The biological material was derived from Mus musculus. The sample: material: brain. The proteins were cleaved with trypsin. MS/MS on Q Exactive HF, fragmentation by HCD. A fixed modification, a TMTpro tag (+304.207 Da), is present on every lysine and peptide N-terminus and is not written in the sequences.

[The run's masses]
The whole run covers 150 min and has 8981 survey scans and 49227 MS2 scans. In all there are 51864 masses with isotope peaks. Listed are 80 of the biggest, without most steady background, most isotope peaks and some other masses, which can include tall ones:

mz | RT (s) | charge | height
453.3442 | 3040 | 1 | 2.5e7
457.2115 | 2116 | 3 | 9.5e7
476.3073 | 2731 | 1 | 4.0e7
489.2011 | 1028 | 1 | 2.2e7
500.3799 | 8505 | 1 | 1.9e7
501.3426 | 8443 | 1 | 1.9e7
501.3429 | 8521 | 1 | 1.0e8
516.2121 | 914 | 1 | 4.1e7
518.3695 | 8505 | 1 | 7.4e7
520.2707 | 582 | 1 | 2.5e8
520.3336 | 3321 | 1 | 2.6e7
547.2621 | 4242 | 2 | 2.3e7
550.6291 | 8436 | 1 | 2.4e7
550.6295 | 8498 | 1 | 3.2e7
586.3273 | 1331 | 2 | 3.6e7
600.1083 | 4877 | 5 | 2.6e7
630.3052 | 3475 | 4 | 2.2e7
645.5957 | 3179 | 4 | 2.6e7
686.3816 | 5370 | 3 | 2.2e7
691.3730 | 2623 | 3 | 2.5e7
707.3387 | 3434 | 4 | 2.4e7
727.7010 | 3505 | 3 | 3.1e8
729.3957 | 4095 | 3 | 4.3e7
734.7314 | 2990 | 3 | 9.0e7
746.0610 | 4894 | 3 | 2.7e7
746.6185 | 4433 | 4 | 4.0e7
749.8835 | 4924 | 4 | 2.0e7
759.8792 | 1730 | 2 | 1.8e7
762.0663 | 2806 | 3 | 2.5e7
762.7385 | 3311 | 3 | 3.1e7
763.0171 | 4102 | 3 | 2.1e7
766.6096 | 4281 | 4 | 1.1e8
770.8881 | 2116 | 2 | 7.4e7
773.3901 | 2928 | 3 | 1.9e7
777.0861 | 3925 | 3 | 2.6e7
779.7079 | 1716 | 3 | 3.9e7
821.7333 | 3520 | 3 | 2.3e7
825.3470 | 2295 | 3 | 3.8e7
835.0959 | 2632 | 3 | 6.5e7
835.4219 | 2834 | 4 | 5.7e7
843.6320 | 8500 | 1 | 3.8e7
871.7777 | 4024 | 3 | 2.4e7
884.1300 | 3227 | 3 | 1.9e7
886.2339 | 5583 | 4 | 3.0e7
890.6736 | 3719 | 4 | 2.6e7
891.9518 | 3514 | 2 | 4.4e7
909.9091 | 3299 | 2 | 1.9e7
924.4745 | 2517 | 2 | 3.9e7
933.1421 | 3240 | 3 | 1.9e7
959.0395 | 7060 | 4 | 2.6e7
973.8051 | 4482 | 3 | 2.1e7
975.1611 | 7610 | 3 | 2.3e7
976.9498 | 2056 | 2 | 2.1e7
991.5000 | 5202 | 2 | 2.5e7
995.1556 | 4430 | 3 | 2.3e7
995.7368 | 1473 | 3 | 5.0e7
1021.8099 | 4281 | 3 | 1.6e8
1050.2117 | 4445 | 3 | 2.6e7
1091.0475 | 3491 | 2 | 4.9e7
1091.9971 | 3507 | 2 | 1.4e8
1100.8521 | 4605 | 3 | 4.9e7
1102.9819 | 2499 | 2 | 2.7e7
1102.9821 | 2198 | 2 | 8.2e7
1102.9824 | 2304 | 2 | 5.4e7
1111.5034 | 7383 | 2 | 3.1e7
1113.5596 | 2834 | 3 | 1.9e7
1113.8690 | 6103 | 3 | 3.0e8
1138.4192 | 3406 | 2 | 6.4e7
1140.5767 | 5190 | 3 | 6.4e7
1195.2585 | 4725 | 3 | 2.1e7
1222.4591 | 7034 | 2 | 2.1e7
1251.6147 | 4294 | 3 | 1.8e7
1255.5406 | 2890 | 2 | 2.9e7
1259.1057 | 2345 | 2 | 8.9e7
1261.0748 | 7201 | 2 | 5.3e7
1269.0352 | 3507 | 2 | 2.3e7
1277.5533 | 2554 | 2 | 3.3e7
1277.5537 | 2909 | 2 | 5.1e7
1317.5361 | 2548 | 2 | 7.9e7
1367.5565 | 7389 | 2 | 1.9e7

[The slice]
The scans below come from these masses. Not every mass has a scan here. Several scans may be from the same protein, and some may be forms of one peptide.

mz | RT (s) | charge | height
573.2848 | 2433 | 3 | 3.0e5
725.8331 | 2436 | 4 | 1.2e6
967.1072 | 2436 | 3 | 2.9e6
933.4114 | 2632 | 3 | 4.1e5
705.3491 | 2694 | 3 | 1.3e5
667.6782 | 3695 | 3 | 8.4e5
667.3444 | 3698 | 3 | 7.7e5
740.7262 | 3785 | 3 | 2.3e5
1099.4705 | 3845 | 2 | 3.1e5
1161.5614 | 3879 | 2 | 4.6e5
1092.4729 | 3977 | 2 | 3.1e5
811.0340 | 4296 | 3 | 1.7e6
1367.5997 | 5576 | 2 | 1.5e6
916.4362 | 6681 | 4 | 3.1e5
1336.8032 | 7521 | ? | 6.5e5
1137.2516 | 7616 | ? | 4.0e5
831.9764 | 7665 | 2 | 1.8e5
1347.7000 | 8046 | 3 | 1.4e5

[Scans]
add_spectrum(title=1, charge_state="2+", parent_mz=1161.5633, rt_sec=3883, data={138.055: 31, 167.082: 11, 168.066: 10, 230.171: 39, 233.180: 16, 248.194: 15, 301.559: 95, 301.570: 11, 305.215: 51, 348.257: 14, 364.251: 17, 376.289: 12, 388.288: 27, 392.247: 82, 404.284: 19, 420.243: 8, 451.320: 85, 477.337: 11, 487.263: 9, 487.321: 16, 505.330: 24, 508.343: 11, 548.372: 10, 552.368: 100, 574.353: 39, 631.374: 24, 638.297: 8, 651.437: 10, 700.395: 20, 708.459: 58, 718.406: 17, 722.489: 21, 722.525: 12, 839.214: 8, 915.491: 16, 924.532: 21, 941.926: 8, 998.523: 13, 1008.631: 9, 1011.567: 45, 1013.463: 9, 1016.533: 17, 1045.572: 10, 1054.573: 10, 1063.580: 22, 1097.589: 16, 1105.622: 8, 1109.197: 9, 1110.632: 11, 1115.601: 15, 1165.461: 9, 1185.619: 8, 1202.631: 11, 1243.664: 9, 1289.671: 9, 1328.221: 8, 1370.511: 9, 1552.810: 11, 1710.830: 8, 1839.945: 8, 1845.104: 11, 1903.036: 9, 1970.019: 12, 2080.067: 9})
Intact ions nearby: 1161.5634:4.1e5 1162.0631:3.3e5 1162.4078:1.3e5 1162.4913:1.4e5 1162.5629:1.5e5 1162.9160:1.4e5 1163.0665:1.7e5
Proposed sequence: SLS[+79.9663]GST[+79.9663]NTVSSEGVTK
Probability: 70%
Competing matches: SLS[+79.9663]GSTNT[+79.9663]VSSEGVTK, 20%
Positional isomers that this scan does not fully resolve.
Protein: Syntaxin-binding protein 5-like (Stxbp5l, Q5DQR4)
Fragment matches (top candidate): tag ion (305.215); a(1) (364.251); b(1) (392.247); y(1) (451.320); a(2) (477.337); b(2)-H2O (487.321); b(2) (505.330); y(2) (552.368); b(3)-H3PO4 (574.353); b(4)-H3PO4 (631.374); y(3) (651.437); y(4) (708.459); b(5)-H3PO4 (718.406); y(6) (924.532); y(7) (1011.567); b(7)-H3PO4 (1013.463); y(8) (1110.632); y(13)-H3PO4 (1552.810)

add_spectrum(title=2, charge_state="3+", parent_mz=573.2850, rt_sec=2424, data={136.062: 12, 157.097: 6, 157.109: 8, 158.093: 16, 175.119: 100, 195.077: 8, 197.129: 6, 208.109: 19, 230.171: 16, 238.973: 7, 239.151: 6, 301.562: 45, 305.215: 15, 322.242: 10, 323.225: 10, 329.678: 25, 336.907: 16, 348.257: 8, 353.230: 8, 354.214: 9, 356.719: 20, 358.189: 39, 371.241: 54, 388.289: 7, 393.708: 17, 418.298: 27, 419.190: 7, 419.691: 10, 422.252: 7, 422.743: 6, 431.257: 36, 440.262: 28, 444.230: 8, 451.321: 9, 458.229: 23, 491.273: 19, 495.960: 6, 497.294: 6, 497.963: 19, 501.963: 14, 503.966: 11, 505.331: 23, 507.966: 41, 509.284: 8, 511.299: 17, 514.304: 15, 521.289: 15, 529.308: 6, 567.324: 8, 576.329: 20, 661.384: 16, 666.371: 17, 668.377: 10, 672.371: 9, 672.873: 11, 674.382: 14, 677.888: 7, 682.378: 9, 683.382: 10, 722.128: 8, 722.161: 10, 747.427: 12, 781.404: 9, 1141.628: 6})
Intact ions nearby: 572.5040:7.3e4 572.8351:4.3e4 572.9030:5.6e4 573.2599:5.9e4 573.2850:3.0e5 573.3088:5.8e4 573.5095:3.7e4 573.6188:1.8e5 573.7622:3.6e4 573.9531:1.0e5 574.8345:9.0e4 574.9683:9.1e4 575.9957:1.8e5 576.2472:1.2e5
Proposed sequence: LSSS[+79.9663]PPRAS[+79.9663]PVR
Probability: 85%
Competing matches: LSS[+79.9663]SPPRAS[+79.9663]PVR, 15%
Positional isomers that this scan does not fully resolve.
Protein: Ubiquitin carboxyl-terminal hydrolase 20 (Usp20, Q8C6M1)
Fragment matches (top candidate): y(1)-H2O (157.109); y(1)-NH3 (158.093); y(1) (175.119); tag ion (305.215); y(3)-H2O (353.230); y(3)-NH3 (354.214); y(3) (371.241); b(1) (418.298); int PPRA (422.252); y(8)-H3PO4++ (431.257); y(4)-H3PO4 (440.262); b(2) (505.331); y(5)-H3PO4 (511.299); b(4)-H3PO4 (661.384)

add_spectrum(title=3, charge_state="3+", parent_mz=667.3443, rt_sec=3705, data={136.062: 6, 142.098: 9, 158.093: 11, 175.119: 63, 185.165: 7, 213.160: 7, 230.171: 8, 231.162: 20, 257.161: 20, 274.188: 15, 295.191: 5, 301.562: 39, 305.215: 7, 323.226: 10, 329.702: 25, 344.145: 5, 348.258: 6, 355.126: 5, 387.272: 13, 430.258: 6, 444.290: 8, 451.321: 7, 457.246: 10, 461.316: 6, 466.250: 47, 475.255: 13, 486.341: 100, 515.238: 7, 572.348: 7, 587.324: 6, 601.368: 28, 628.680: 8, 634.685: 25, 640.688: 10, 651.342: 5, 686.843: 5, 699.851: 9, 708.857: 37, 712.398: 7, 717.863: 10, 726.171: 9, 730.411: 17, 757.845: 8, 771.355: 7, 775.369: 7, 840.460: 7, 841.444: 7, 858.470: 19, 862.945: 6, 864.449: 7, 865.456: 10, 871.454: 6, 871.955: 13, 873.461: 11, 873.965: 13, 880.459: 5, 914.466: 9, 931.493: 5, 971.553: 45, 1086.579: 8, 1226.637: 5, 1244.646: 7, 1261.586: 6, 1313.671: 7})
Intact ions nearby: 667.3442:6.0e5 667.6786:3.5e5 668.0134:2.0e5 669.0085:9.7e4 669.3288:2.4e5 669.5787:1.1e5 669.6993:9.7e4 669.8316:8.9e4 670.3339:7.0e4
Proposed sequence: RQS[+79.9663]GTDLQEDVIVR
Probability: 98%
Competing matches: none
Protein: Unconventional myosin-IXa (Myo9a, Q8C170)
Fragment matches: y(1)-NH3 (158.093); y(1) (175.119); int VI-CO (185.165); int VI (213.160); b(1)++ (231.162); y(2)-NH3 (257.161); y(2) (274.188); b(2)++ (295.191); tag ion (305.215); b(3)-H3PO4++ (329.702); int EDV (344.145); y(3) (387.272); b(1) (461.316); b(6)-H3PO4++ (466.250); y(4) (486.341); b(6)++ (515.238); b(2)-NH3 (572.348); y(5) (601.368); p-H3PO4+++ (634.685); b(9)-H3PO4++ (651.342); b(10)-H3PO4++ (708.857); y(6)-H2O (712.398); y(6) (730.411); b(10)++ (757.845); y(7)-H2O (840.460); y(7)-NH3 (841.444); y(7) (858.470); b(6)-H3PO4 (931.493); y(8) (971.553); y(9) (1086.579); y(11)-H2O (1226.637); y(11) (1244.646); y(12)-H3PO4 (1313.671)

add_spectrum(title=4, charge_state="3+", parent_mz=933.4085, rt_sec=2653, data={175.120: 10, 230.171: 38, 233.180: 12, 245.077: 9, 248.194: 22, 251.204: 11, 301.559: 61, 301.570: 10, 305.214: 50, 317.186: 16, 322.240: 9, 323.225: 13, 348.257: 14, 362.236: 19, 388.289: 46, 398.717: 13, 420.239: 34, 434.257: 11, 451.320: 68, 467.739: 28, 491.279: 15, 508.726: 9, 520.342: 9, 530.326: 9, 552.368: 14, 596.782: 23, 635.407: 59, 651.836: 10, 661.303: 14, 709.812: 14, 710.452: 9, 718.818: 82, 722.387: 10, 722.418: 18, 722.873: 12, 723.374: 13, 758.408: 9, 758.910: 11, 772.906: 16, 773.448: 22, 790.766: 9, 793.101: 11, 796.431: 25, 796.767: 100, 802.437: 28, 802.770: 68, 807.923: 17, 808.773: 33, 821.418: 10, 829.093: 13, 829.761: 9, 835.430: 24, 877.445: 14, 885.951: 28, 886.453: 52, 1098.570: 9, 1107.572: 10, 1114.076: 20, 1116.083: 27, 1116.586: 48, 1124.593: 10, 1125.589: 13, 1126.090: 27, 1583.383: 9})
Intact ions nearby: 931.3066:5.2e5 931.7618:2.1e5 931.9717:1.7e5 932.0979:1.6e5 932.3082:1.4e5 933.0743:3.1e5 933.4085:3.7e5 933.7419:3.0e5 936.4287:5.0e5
Proposed sequence: unknown

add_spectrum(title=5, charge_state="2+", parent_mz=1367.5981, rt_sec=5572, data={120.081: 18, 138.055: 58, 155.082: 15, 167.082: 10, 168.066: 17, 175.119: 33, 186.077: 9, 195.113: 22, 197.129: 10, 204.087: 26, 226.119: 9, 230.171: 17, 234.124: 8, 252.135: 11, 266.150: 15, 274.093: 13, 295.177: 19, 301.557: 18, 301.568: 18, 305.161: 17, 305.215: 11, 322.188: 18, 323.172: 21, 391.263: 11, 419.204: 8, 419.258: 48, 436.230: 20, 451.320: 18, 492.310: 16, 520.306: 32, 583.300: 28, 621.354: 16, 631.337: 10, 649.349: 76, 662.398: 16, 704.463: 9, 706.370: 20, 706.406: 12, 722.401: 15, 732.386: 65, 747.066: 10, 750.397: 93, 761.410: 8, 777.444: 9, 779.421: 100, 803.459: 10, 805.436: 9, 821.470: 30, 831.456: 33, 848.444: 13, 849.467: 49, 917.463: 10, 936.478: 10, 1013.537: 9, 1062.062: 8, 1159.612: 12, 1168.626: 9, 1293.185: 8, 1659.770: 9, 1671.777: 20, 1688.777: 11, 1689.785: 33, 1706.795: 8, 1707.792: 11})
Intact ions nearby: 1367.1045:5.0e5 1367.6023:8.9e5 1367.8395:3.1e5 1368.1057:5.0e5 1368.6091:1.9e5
Proposed sequence: NTETVPS[+79.9663]QNNSGSSS[+79.9663]PVFNFR picked at isotope +1
Probability: 50%
Competing matches: NTETVPSQNNSGSS[+79.9663]S[+79.9663]PVFNFR picked at isotope +1, 20%; NTETVPSQNNS[+79.9663]GSSS[+79.9663]PVFNFR picked at isotope +1, 15%; NTETVPSQNNSGS[+79.9663]SS[+79.9663]PVFNFR picked at isotope +1, 10%
Positional isomers that this scan does not fully resolve.
Protein: Calmodulin-regulated spectrin-associated protein 3 (Camsap3, Q80VC9)
Fragment matches (top candidate): Imm-F (120.081); y(1) (175.119); int VP (197.129); y(2)-NH3 (305.161); tag ion (305.215); y(2) (322.188); a(1) (391.263); y(3)-NH3 (419.204); b(1) (419.258); y(3) (436.230); a(2) (492.310); b(2) (520.306); y(4) (583.300); a(3) (621.354); b(3)-H2O (631.337); b(3) (649.349); a(4) (722.401); b(4)-H2O (732.386); b(4) (750.397); y(6) (779.421); a(5) (821.470); b(5)-H2O (831.456); y(7)-H3PO4 (848.444); b(5) (849.467)

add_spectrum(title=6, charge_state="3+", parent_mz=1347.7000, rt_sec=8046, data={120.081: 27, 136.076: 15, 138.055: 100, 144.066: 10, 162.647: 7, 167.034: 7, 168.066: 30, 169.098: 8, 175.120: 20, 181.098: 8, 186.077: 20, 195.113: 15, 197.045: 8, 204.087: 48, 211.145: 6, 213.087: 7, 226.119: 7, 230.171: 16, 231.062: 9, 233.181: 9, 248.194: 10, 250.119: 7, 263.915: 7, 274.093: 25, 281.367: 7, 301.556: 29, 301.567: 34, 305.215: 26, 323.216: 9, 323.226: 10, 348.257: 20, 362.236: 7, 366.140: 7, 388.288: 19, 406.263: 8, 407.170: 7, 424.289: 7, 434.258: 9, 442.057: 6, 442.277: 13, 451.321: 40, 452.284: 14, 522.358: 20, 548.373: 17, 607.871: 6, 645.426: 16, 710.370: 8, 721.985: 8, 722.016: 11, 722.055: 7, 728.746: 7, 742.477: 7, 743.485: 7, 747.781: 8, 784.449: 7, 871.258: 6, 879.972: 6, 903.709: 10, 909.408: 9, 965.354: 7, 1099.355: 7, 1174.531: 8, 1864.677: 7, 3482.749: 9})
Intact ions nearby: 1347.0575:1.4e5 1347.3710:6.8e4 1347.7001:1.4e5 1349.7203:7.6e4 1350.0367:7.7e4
Proposed sequence: no reliable match

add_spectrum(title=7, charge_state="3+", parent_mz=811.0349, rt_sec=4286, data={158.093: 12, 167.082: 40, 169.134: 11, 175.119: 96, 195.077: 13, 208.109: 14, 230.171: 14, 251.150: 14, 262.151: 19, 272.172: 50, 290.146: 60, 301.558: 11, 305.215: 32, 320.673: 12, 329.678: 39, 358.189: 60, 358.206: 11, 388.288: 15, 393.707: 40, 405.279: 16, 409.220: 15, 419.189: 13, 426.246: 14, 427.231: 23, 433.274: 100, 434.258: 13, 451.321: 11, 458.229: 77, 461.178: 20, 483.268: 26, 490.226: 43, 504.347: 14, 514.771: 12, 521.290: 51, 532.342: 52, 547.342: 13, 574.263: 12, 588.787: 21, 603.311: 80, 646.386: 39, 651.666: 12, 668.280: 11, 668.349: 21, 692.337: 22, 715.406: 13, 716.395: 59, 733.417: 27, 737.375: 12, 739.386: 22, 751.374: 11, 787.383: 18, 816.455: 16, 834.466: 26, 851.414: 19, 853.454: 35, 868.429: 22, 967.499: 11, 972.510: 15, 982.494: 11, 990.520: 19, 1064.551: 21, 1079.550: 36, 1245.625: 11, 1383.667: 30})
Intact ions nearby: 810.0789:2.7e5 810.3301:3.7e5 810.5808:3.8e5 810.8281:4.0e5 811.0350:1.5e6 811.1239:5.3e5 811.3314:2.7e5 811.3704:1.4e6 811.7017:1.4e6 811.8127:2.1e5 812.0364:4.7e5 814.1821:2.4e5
Proposed sequence: QVNSTSS[+79.9663]PS[+79.9663]PEHLLAEDR
Probability: 65%
Competing matches: QVNSTS[+79.9663]SPS[+79.9663]PEHLLAEDR, 35%
Positional isomers that this scan does not fully resolve.
Protein: Uracil phosphoribosyltransferase homolog (Uprt, B1AVZ0)
Fragment matches (top candidate): y(1)-NH3 (158.093); y(1) (175.119); int HL (251.150); y(2) (290.146); tag ion (305.215); a(1) (405.279); y(3) (419.189); y(7)++ (427.231); b(1) (433.274); y(4) (490.226); a(2) (504.347); b(2) (532.342); y(5) (603.311); b(3) (646.386); b(4)-H2O (715.406); y(6) (716.395); b(4) (733.417); b(5)-H2O (816.455); b(5) (834.466); y(7) (853.454); y(8) (982.494); b(7)-H3PO4 (990.520); y(9) (1079.550); y(11)-H3PO4 (1245.625)

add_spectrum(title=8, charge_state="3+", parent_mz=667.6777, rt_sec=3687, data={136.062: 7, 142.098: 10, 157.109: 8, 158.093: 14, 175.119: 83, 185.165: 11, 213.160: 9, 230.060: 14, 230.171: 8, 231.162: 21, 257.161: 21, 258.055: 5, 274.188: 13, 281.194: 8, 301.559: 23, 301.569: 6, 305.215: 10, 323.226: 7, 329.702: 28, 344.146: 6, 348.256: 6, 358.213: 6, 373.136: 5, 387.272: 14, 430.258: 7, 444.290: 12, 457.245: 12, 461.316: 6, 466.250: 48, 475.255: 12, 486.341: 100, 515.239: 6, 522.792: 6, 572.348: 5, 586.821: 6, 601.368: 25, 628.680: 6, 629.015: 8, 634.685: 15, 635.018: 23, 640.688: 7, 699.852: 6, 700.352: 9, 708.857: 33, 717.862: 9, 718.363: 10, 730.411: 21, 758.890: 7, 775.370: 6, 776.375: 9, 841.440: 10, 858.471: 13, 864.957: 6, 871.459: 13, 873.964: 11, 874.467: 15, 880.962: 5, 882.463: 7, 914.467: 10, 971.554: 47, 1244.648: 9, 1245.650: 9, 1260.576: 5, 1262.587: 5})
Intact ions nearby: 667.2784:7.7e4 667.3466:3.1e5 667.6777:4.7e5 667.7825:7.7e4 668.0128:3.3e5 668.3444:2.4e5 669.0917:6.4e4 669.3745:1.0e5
Proposed sequence: RQS[+79.9663]GTDLQEDVIVR picked at isotope +1
Probability: 99%
Competing matches: none
Protein: Unconventional myosin-IXa (Myo9a, Q8C170)
Fragment matches: y(1)-H2O (157.109); y(1)-NH3 (158.093); y(1) (175.119); int VI-CO (185.165); int VI (213.160); b(1)++ (231.162); y(2)-NH3 (257.161); y(2) (274.188); tag ion (305.215); b(3)-H3PO4++ (329.702); int EDV (344.146); b(4)-H3PO4++ (358.213); int QED (373.136); y(3) (387.272); b(1) (461.316); b(6)-H3PO4++ (466.250); y(4) (486.341); b(6)++ (515.239); b(7)-H3PO4++ (522.792); b(2)-NH3 (572.348); b(8)-H3PO4++ (586.821); y(5) (601.368); p-H3PO4+++ (634.685); p-H3PO4+++ M+1 (635.018); b(10)-H3PO4++ (708.857); y(6) (730.411); y(7)-NH3 (841.440); y(7) (858.471); y(8) (971.554); y(11) (1244.648); y(11) M+1 (1245.650)

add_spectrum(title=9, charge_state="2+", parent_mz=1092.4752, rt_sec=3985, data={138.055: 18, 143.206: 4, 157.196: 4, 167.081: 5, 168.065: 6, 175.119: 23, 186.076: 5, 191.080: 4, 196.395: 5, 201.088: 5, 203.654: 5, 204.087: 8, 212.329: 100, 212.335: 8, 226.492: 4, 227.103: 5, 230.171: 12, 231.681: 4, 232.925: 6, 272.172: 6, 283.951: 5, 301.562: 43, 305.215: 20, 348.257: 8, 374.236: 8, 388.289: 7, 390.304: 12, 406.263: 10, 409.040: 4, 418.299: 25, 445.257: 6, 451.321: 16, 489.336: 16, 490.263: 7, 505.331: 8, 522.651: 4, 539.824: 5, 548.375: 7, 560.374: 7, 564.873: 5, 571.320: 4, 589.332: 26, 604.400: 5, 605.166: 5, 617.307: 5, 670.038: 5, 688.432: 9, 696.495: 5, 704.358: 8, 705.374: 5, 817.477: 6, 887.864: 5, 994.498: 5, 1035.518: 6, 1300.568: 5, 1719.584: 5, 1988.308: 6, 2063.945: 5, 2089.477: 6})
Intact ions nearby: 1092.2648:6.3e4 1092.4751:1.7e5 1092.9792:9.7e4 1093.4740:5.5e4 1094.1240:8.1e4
Proposed sequence: LAAQES[+79.9663]S[+79.9663]EAEDVTVDR
Probability: 99%
Competing matches: none
Protein: WASH complex subunit 2 (Washc2, Q6PGL7)
Fragment matches: y(1) (175.119); tag ion (305.215); a(1) (390.304); b(1) (418.299); b(2) (489.336); y(4) (490.263); b(3) (560.374); y(5)-H2O (571.320); y(5) (589.332); b(4) (688.432); y(6) (704.358); b(5) (817.477)

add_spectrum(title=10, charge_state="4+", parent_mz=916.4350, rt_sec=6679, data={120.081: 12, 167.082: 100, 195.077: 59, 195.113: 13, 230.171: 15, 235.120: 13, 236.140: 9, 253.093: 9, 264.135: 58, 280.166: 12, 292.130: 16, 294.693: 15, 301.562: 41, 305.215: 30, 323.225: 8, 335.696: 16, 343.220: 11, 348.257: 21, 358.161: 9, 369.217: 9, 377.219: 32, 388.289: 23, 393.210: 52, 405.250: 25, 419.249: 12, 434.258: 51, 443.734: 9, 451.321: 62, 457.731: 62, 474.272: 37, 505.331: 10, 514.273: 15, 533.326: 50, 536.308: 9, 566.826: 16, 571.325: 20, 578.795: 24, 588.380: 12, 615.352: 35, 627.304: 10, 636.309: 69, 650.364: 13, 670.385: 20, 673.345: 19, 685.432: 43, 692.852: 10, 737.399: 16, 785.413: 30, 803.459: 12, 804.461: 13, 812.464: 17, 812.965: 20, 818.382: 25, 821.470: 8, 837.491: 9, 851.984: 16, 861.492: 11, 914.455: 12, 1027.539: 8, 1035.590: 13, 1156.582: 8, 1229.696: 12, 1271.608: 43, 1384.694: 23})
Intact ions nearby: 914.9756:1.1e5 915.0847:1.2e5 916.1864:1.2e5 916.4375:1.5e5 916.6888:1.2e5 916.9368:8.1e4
Proposed sequence: no reliable match

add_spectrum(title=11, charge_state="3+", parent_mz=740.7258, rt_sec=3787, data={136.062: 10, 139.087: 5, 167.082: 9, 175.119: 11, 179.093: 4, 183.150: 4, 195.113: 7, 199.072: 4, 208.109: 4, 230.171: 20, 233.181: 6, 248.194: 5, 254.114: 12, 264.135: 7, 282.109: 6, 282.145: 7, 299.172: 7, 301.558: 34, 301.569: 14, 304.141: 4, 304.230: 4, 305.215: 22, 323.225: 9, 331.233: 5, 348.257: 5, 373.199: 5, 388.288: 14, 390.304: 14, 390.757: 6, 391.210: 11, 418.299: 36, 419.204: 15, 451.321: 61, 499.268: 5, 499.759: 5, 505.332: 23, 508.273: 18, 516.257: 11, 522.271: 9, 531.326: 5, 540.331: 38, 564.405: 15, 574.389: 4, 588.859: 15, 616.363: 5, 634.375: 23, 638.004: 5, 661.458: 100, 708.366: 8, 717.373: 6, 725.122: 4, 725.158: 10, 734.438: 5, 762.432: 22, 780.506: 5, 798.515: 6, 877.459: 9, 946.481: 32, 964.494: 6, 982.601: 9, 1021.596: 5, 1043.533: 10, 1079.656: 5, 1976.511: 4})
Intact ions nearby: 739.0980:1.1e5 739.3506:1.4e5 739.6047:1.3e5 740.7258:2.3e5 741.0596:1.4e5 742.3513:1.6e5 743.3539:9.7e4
Proposed sequence: LSEQDS[+79.9663]PPPSHPLK
Probability: 99%
Competing matches: none
Protein: Ubiquitin carboxyl-terminal hydrolase 20 (Usp20, Q8C6M1)
Fragment matches: int PP (195.113); int PPS-H2O (264.135); int PPS (282.145); tag ion (305.215); y(3)++ (331.233); a(1) (390.304); b(1) (418.299); int PPSH (419.204); y(1) (451.321); b(2) (505.332); int PPPSH (516.257); y(7)-H2O++ (531.326); y(7)++ (540.331); y(2) (564.405); y(8)++ (588.859); b(3)-H2O (616.363); b(3) (634.375); y(3) (661.458); a(4) (734.438); b(4) (762.432); y(4)-H2O (780.506); y(4) (798.515); b(5) (877.459); b(6)-H3PO4 (946.481); y(6) (982.601); b(7)-H3PO4 (1043.533); y(7) (1079.656)

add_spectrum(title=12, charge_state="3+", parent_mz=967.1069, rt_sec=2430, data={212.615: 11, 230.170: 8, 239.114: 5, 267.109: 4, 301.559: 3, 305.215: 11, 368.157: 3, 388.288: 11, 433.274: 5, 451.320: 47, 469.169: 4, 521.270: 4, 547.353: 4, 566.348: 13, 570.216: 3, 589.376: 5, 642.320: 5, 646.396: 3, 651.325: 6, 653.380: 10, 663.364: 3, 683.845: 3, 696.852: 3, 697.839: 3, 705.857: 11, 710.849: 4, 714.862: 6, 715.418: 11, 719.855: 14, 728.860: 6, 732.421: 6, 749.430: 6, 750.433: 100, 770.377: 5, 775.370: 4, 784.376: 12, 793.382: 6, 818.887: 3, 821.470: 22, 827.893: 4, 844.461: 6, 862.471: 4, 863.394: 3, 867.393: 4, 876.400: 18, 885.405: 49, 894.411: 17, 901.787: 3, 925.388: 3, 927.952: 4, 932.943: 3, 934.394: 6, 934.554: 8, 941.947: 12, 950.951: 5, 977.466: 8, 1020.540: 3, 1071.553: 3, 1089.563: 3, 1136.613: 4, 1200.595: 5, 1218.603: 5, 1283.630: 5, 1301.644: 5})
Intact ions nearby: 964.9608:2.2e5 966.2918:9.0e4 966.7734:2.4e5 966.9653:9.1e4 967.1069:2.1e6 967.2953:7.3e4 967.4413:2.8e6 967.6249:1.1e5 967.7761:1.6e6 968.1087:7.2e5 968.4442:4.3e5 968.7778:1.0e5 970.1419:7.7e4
Proposed sequence: QRGSETGS[+79.9663]ETHES[+79.9663]DLAPSDK
Probability: 65%
Competing matches: QRGSETGSET[+79.9663]HES[+79.9663]DLAPSDK, 10%; QRGSET[+79.9663]GSETHES[+79.9663]DLAPSDK, 10%; QRGSETGS[+79.9663]ET[+79.9663]HESDLAPSDK, 5%
Positional isomers that this scan does not fully resolve.
Protein: Protein PRRC2A (Prrc2a, Q7TSC1)
Fragment matches (top candidate): int TH (239.114); int HE (267.109); tag ion (305.215); int ETH (368.157); b(1) (433.274); y(1) (451.320); y(2) (566.348); b(2) (589.376); b(3) (646.396); y(3) (653.380); b(4)-H2O (715.418); b(11)-H3PO4++ (728.860); y(4)-H2O (732.421); y(4) (750.433); b(12)-H3PO4++ (793.382); y(5) (821.470); b(5)-H2O (844.461); b(5) (862.471); b(14)-H3PO4++ (934.394); y(6) (934.554); b(7) (1020.540); b(8)-H3PO4 (1089.563); b(9)-H3PO4 (1218.603)

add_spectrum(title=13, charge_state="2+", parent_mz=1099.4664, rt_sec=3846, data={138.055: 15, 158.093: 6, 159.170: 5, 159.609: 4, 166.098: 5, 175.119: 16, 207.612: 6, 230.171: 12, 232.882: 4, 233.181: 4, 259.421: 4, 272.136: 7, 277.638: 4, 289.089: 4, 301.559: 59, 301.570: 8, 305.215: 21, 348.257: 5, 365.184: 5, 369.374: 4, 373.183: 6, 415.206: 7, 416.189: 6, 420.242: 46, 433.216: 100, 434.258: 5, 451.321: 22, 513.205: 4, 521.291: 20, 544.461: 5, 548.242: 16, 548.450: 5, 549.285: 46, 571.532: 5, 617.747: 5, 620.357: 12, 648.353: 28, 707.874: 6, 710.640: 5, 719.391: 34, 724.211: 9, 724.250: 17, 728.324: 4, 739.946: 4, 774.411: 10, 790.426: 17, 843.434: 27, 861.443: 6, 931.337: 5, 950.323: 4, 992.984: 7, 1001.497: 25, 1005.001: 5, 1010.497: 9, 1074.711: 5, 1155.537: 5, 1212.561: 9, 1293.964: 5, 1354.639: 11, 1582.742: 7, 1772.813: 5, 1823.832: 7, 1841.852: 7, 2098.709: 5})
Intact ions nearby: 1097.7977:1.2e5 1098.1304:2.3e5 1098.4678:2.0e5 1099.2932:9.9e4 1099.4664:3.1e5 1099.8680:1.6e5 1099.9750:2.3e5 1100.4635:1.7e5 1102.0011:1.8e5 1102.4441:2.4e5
Proposed sequence: DEVAAGS[+79.9663]QDS[+79.9663]LLDSGGGR
Probability: 90%
Competing matches: none
Protein: Uncharacterized membrane protein C3orf80 homolog (E9Q0B3)
Fragment matches: y(1)-NH3 (158.093); y(1) (175.119); y(3)-NH3 (272.136); tag ion (305.215); y(5)-H2O (415.206); y(5)-NH3 (416.189); b(1) (420.242); y(5) (433.216); a(2) (521.291); y(6) (548.242); b(2) (549.285); a(3) (620.357); b(3) (648.353); b(4) (719.391); y(8) (774.411); b(5) (790.426); y(9)-H3PO4 (843.434)

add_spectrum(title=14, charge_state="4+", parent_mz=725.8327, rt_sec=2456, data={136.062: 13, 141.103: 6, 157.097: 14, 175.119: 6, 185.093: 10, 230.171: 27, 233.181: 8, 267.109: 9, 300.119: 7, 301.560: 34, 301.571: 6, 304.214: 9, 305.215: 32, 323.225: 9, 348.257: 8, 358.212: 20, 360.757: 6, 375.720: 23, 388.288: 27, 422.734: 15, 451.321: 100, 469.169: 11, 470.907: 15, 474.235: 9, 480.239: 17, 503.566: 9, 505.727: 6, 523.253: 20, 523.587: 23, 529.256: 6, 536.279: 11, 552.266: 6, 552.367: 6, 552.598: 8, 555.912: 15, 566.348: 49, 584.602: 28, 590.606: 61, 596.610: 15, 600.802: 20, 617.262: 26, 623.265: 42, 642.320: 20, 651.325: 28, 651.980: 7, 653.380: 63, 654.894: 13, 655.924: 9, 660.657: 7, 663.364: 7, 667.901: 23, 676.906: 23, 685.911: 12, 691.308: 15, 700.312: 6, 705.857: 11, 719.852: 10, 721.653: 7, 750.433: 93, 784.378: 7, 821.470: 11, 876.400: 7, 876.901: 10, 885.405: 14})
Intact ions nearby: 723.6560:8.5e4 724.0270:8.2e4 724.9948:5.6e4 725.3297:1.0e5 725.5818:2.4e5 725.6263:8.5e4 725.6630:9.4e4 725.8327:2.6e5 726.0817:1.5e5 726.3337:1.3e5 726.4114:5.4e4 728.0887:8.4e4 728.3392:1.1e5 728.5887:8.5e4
Proposed sequence: QRGS[+79.9663]ETGS[+79.9663]ETHESDLAPSDK picked at isotope +1
Probability: 35%
Competing matches: QRGS[+79.9663]ET[+79.9663]GSETHESDLAPSDK picked at isotope +1, 30%; QRGS[+79.9663]ETGSET[+79.9663]HESDLAPSDK picked at isotope +1, 25%
Positional isomers that this scan does not fully resolve.
Protein: Protein PRRC2A (Prrc2a, Q7TSC1)
Fragment matches (top candidate): int PSD (300.119); tag ion (305.215); b(4)-H3PO4++ (358.212); y(4)++ (375.720); b(5)-H3PO4++ (422.734); y(1) (451.321); int HESD (469.169); y(2) (566.348); y(3) (653.380); b(14)+++ (655.924); b(10)-H3PO4++ (700.312); y(4) (750.433); y(5) (821.470)

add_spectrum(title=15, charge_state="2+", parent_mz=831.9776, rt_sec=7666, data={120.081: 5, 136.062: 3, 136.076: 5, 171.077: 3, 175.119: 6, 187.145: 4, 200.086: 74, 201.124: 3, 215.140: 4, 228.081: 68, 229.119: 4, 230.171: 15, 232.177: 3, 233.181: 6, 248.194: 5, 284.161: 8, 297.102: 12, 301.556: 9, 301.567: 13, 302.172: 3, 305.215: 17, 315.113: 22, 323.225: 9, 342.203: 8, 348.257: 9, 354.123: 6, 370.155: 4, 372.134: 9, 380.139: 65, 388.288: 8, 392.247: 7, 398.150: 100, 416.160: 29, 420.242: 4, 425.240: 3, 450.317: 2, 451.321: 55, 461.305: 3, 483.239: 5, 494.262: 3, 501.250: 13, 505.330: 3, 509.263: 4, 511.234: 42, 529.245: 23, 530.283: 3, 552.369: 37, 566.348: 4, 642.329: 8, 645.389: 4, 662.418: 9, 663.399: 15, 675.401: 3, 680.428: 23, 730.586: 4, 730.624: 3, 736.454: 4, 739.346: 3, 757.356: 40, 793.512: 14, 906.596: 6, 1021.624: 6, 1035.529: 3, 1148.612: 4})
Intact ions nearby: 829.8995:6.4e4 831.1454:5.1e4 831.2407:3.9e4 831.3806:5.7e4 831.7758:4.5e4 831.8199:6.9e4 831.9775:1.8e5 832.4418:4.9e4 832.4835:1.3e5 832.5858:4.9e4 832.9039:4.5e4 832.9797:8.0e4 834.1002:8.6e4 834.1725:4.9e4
Proposed sequence: IS[+79.9663]GDLIQTK
Probability: 70%
Competing matches: none
Fragment matches: tag ion (305.215); int DLI (342.203); y(1) (451.321); y(2) (552.369); y(3)-H2O (662.418); y(3)-NH3 (663.399); y(3) (680.428); y(4) (793.512); y(5) (906.596); y(6) (1021.624)

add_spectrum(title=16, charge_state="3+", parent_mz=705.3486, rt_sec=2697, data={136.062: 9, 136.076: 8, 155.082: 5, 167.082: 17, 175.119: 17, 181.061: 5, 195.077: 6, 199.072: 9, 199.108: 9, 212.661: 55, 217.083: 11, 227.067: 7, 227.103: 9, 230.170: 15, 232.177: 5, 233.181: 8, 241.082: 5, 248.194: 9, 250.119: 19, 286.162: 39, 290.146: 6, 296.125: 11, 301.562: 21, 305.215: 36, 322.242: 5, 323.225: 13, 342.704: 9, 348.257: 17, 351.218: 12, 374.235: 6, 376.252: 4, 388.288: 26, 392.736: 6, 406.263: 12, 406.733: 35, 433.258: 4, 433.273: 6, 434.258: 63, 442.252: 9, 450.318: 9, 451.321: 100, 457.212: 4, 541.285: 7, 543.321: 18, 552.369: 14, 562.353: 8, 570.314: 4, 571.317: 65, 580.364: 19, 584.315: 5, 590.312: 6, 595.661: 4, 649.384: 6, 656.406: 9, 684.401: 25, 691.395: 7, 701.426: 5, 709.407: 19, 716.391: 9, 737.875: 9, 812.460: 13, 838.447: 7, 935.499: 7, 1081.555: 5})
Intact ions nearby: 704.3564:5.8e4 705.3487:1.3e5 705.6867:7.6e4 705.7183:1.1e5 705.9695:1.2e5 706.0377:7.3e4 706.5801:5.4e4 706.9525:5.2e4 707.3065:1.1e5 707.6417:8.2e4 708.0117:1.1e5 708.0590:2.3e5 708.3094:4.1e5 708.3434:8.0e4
Proposed sequence: EHLQAES[+79.9663]PEEEK
Probability: 99%
Competing matches: none
Protein: Kinesin-like protein KIF21B (Kif21b, Q9QXL1)
Fragment matches: int PE-CO (199.108); int PE (227.103); b(2)++ (286.162); tag ion (305.215); b(3)++ (342.704); a(1) (406.263); b(4)++ (406.733); b(1) (434.258); b(5)++ (442.252); y(1) (451.321); b(7)-H3PO4++ (541.285); a(2) (543.321); y(2)-H2O (562.353); b(2) (571.317); y(2) (580.364); a(3) (656.406); b(3) (684.401); y(3)-H2O (691.395); y(3) (709.407); b(4) (812.460); y(4) (838.447); y(5) (935.499); b(7)-H3PO4 (1081.555)

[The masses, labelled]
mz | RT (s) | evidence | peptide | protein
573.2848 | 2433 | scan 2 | LSSS[+79.9663]PPRAS[+79.9663]PVR (site uncertain) | Usp20
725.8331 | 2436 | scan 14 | QRGS[+79.9663]ETGS[+79.9663]ETHESDLAPSDK picked at isotope +1 (site uncertain) | Prrc2a
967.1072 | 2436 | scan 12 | QRGSETGS[+79.9663]ETHES[+79.9663]DLAPSDK (site uncertain) | Prrc2a
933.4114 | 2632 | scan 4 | no label | -
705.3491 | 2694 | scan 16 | EHLQAES[+79.9663]PEEEK | Kif21b
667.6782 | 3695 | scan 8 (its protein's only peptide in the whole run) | RQS[+79.9663]GTDLQEDVIVR picked at isotope +1 | Myo9a (rests on one peptide)
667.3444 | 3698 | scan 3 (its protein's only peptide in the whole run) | RQS[+79.9663]GTDLQEDVIVR | Myo9a (rests on one peptide)
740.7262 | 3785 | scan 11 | LSEQDS[+79.9663]PPPSHPLK | Usp20
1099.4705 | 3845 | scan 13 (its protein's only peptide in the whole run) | DEVAAGS[+79.9663]QDS[+79.9663]LLDSGGGR | Uncharacterized membrane protein C3orf80 homolog (E9Q0B3) (rests on one peptide)
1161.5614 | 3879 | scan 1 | SLS[+79.9663]GST[+79.9663]NTVSSEGVTK (site uncertain) | Stxbp5l
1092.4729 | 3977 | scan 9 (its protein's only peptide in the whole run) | LAAQES[+79.9663]S[+79.9663]EAEDVTVDR | Washc2 (rests on one peptide)
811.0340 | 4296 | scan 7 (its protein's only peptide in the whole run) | QVNSTSS[+79.9663]PS[+79.9663]PEHLLAEDR (site uncertain) | Uprt (rests on one peptide)
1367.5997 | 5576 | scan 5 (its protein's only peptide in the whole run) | NTETVPS[+79.9663]QNNSGSSS[+79.9663]PVFNFR picked at isotope +1 (site uncertain) | Camsap3 (rests on one peptide)
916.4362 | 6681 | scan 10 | no label | -
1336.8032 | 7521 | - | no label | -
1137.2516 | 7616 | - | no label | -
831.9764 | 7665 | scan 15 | IS[+79.9663]GDLIQTK (uncertain) | -
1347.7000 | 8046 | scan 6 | no label | -

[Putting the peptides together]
- Scans 2 and 11: 2 peptides of Ubiquitin carboxyl-terminal hydrolase 20 (Usp20, Q8C6M1). These scans cover residues 107-120 and 407-418 of its 916 residues.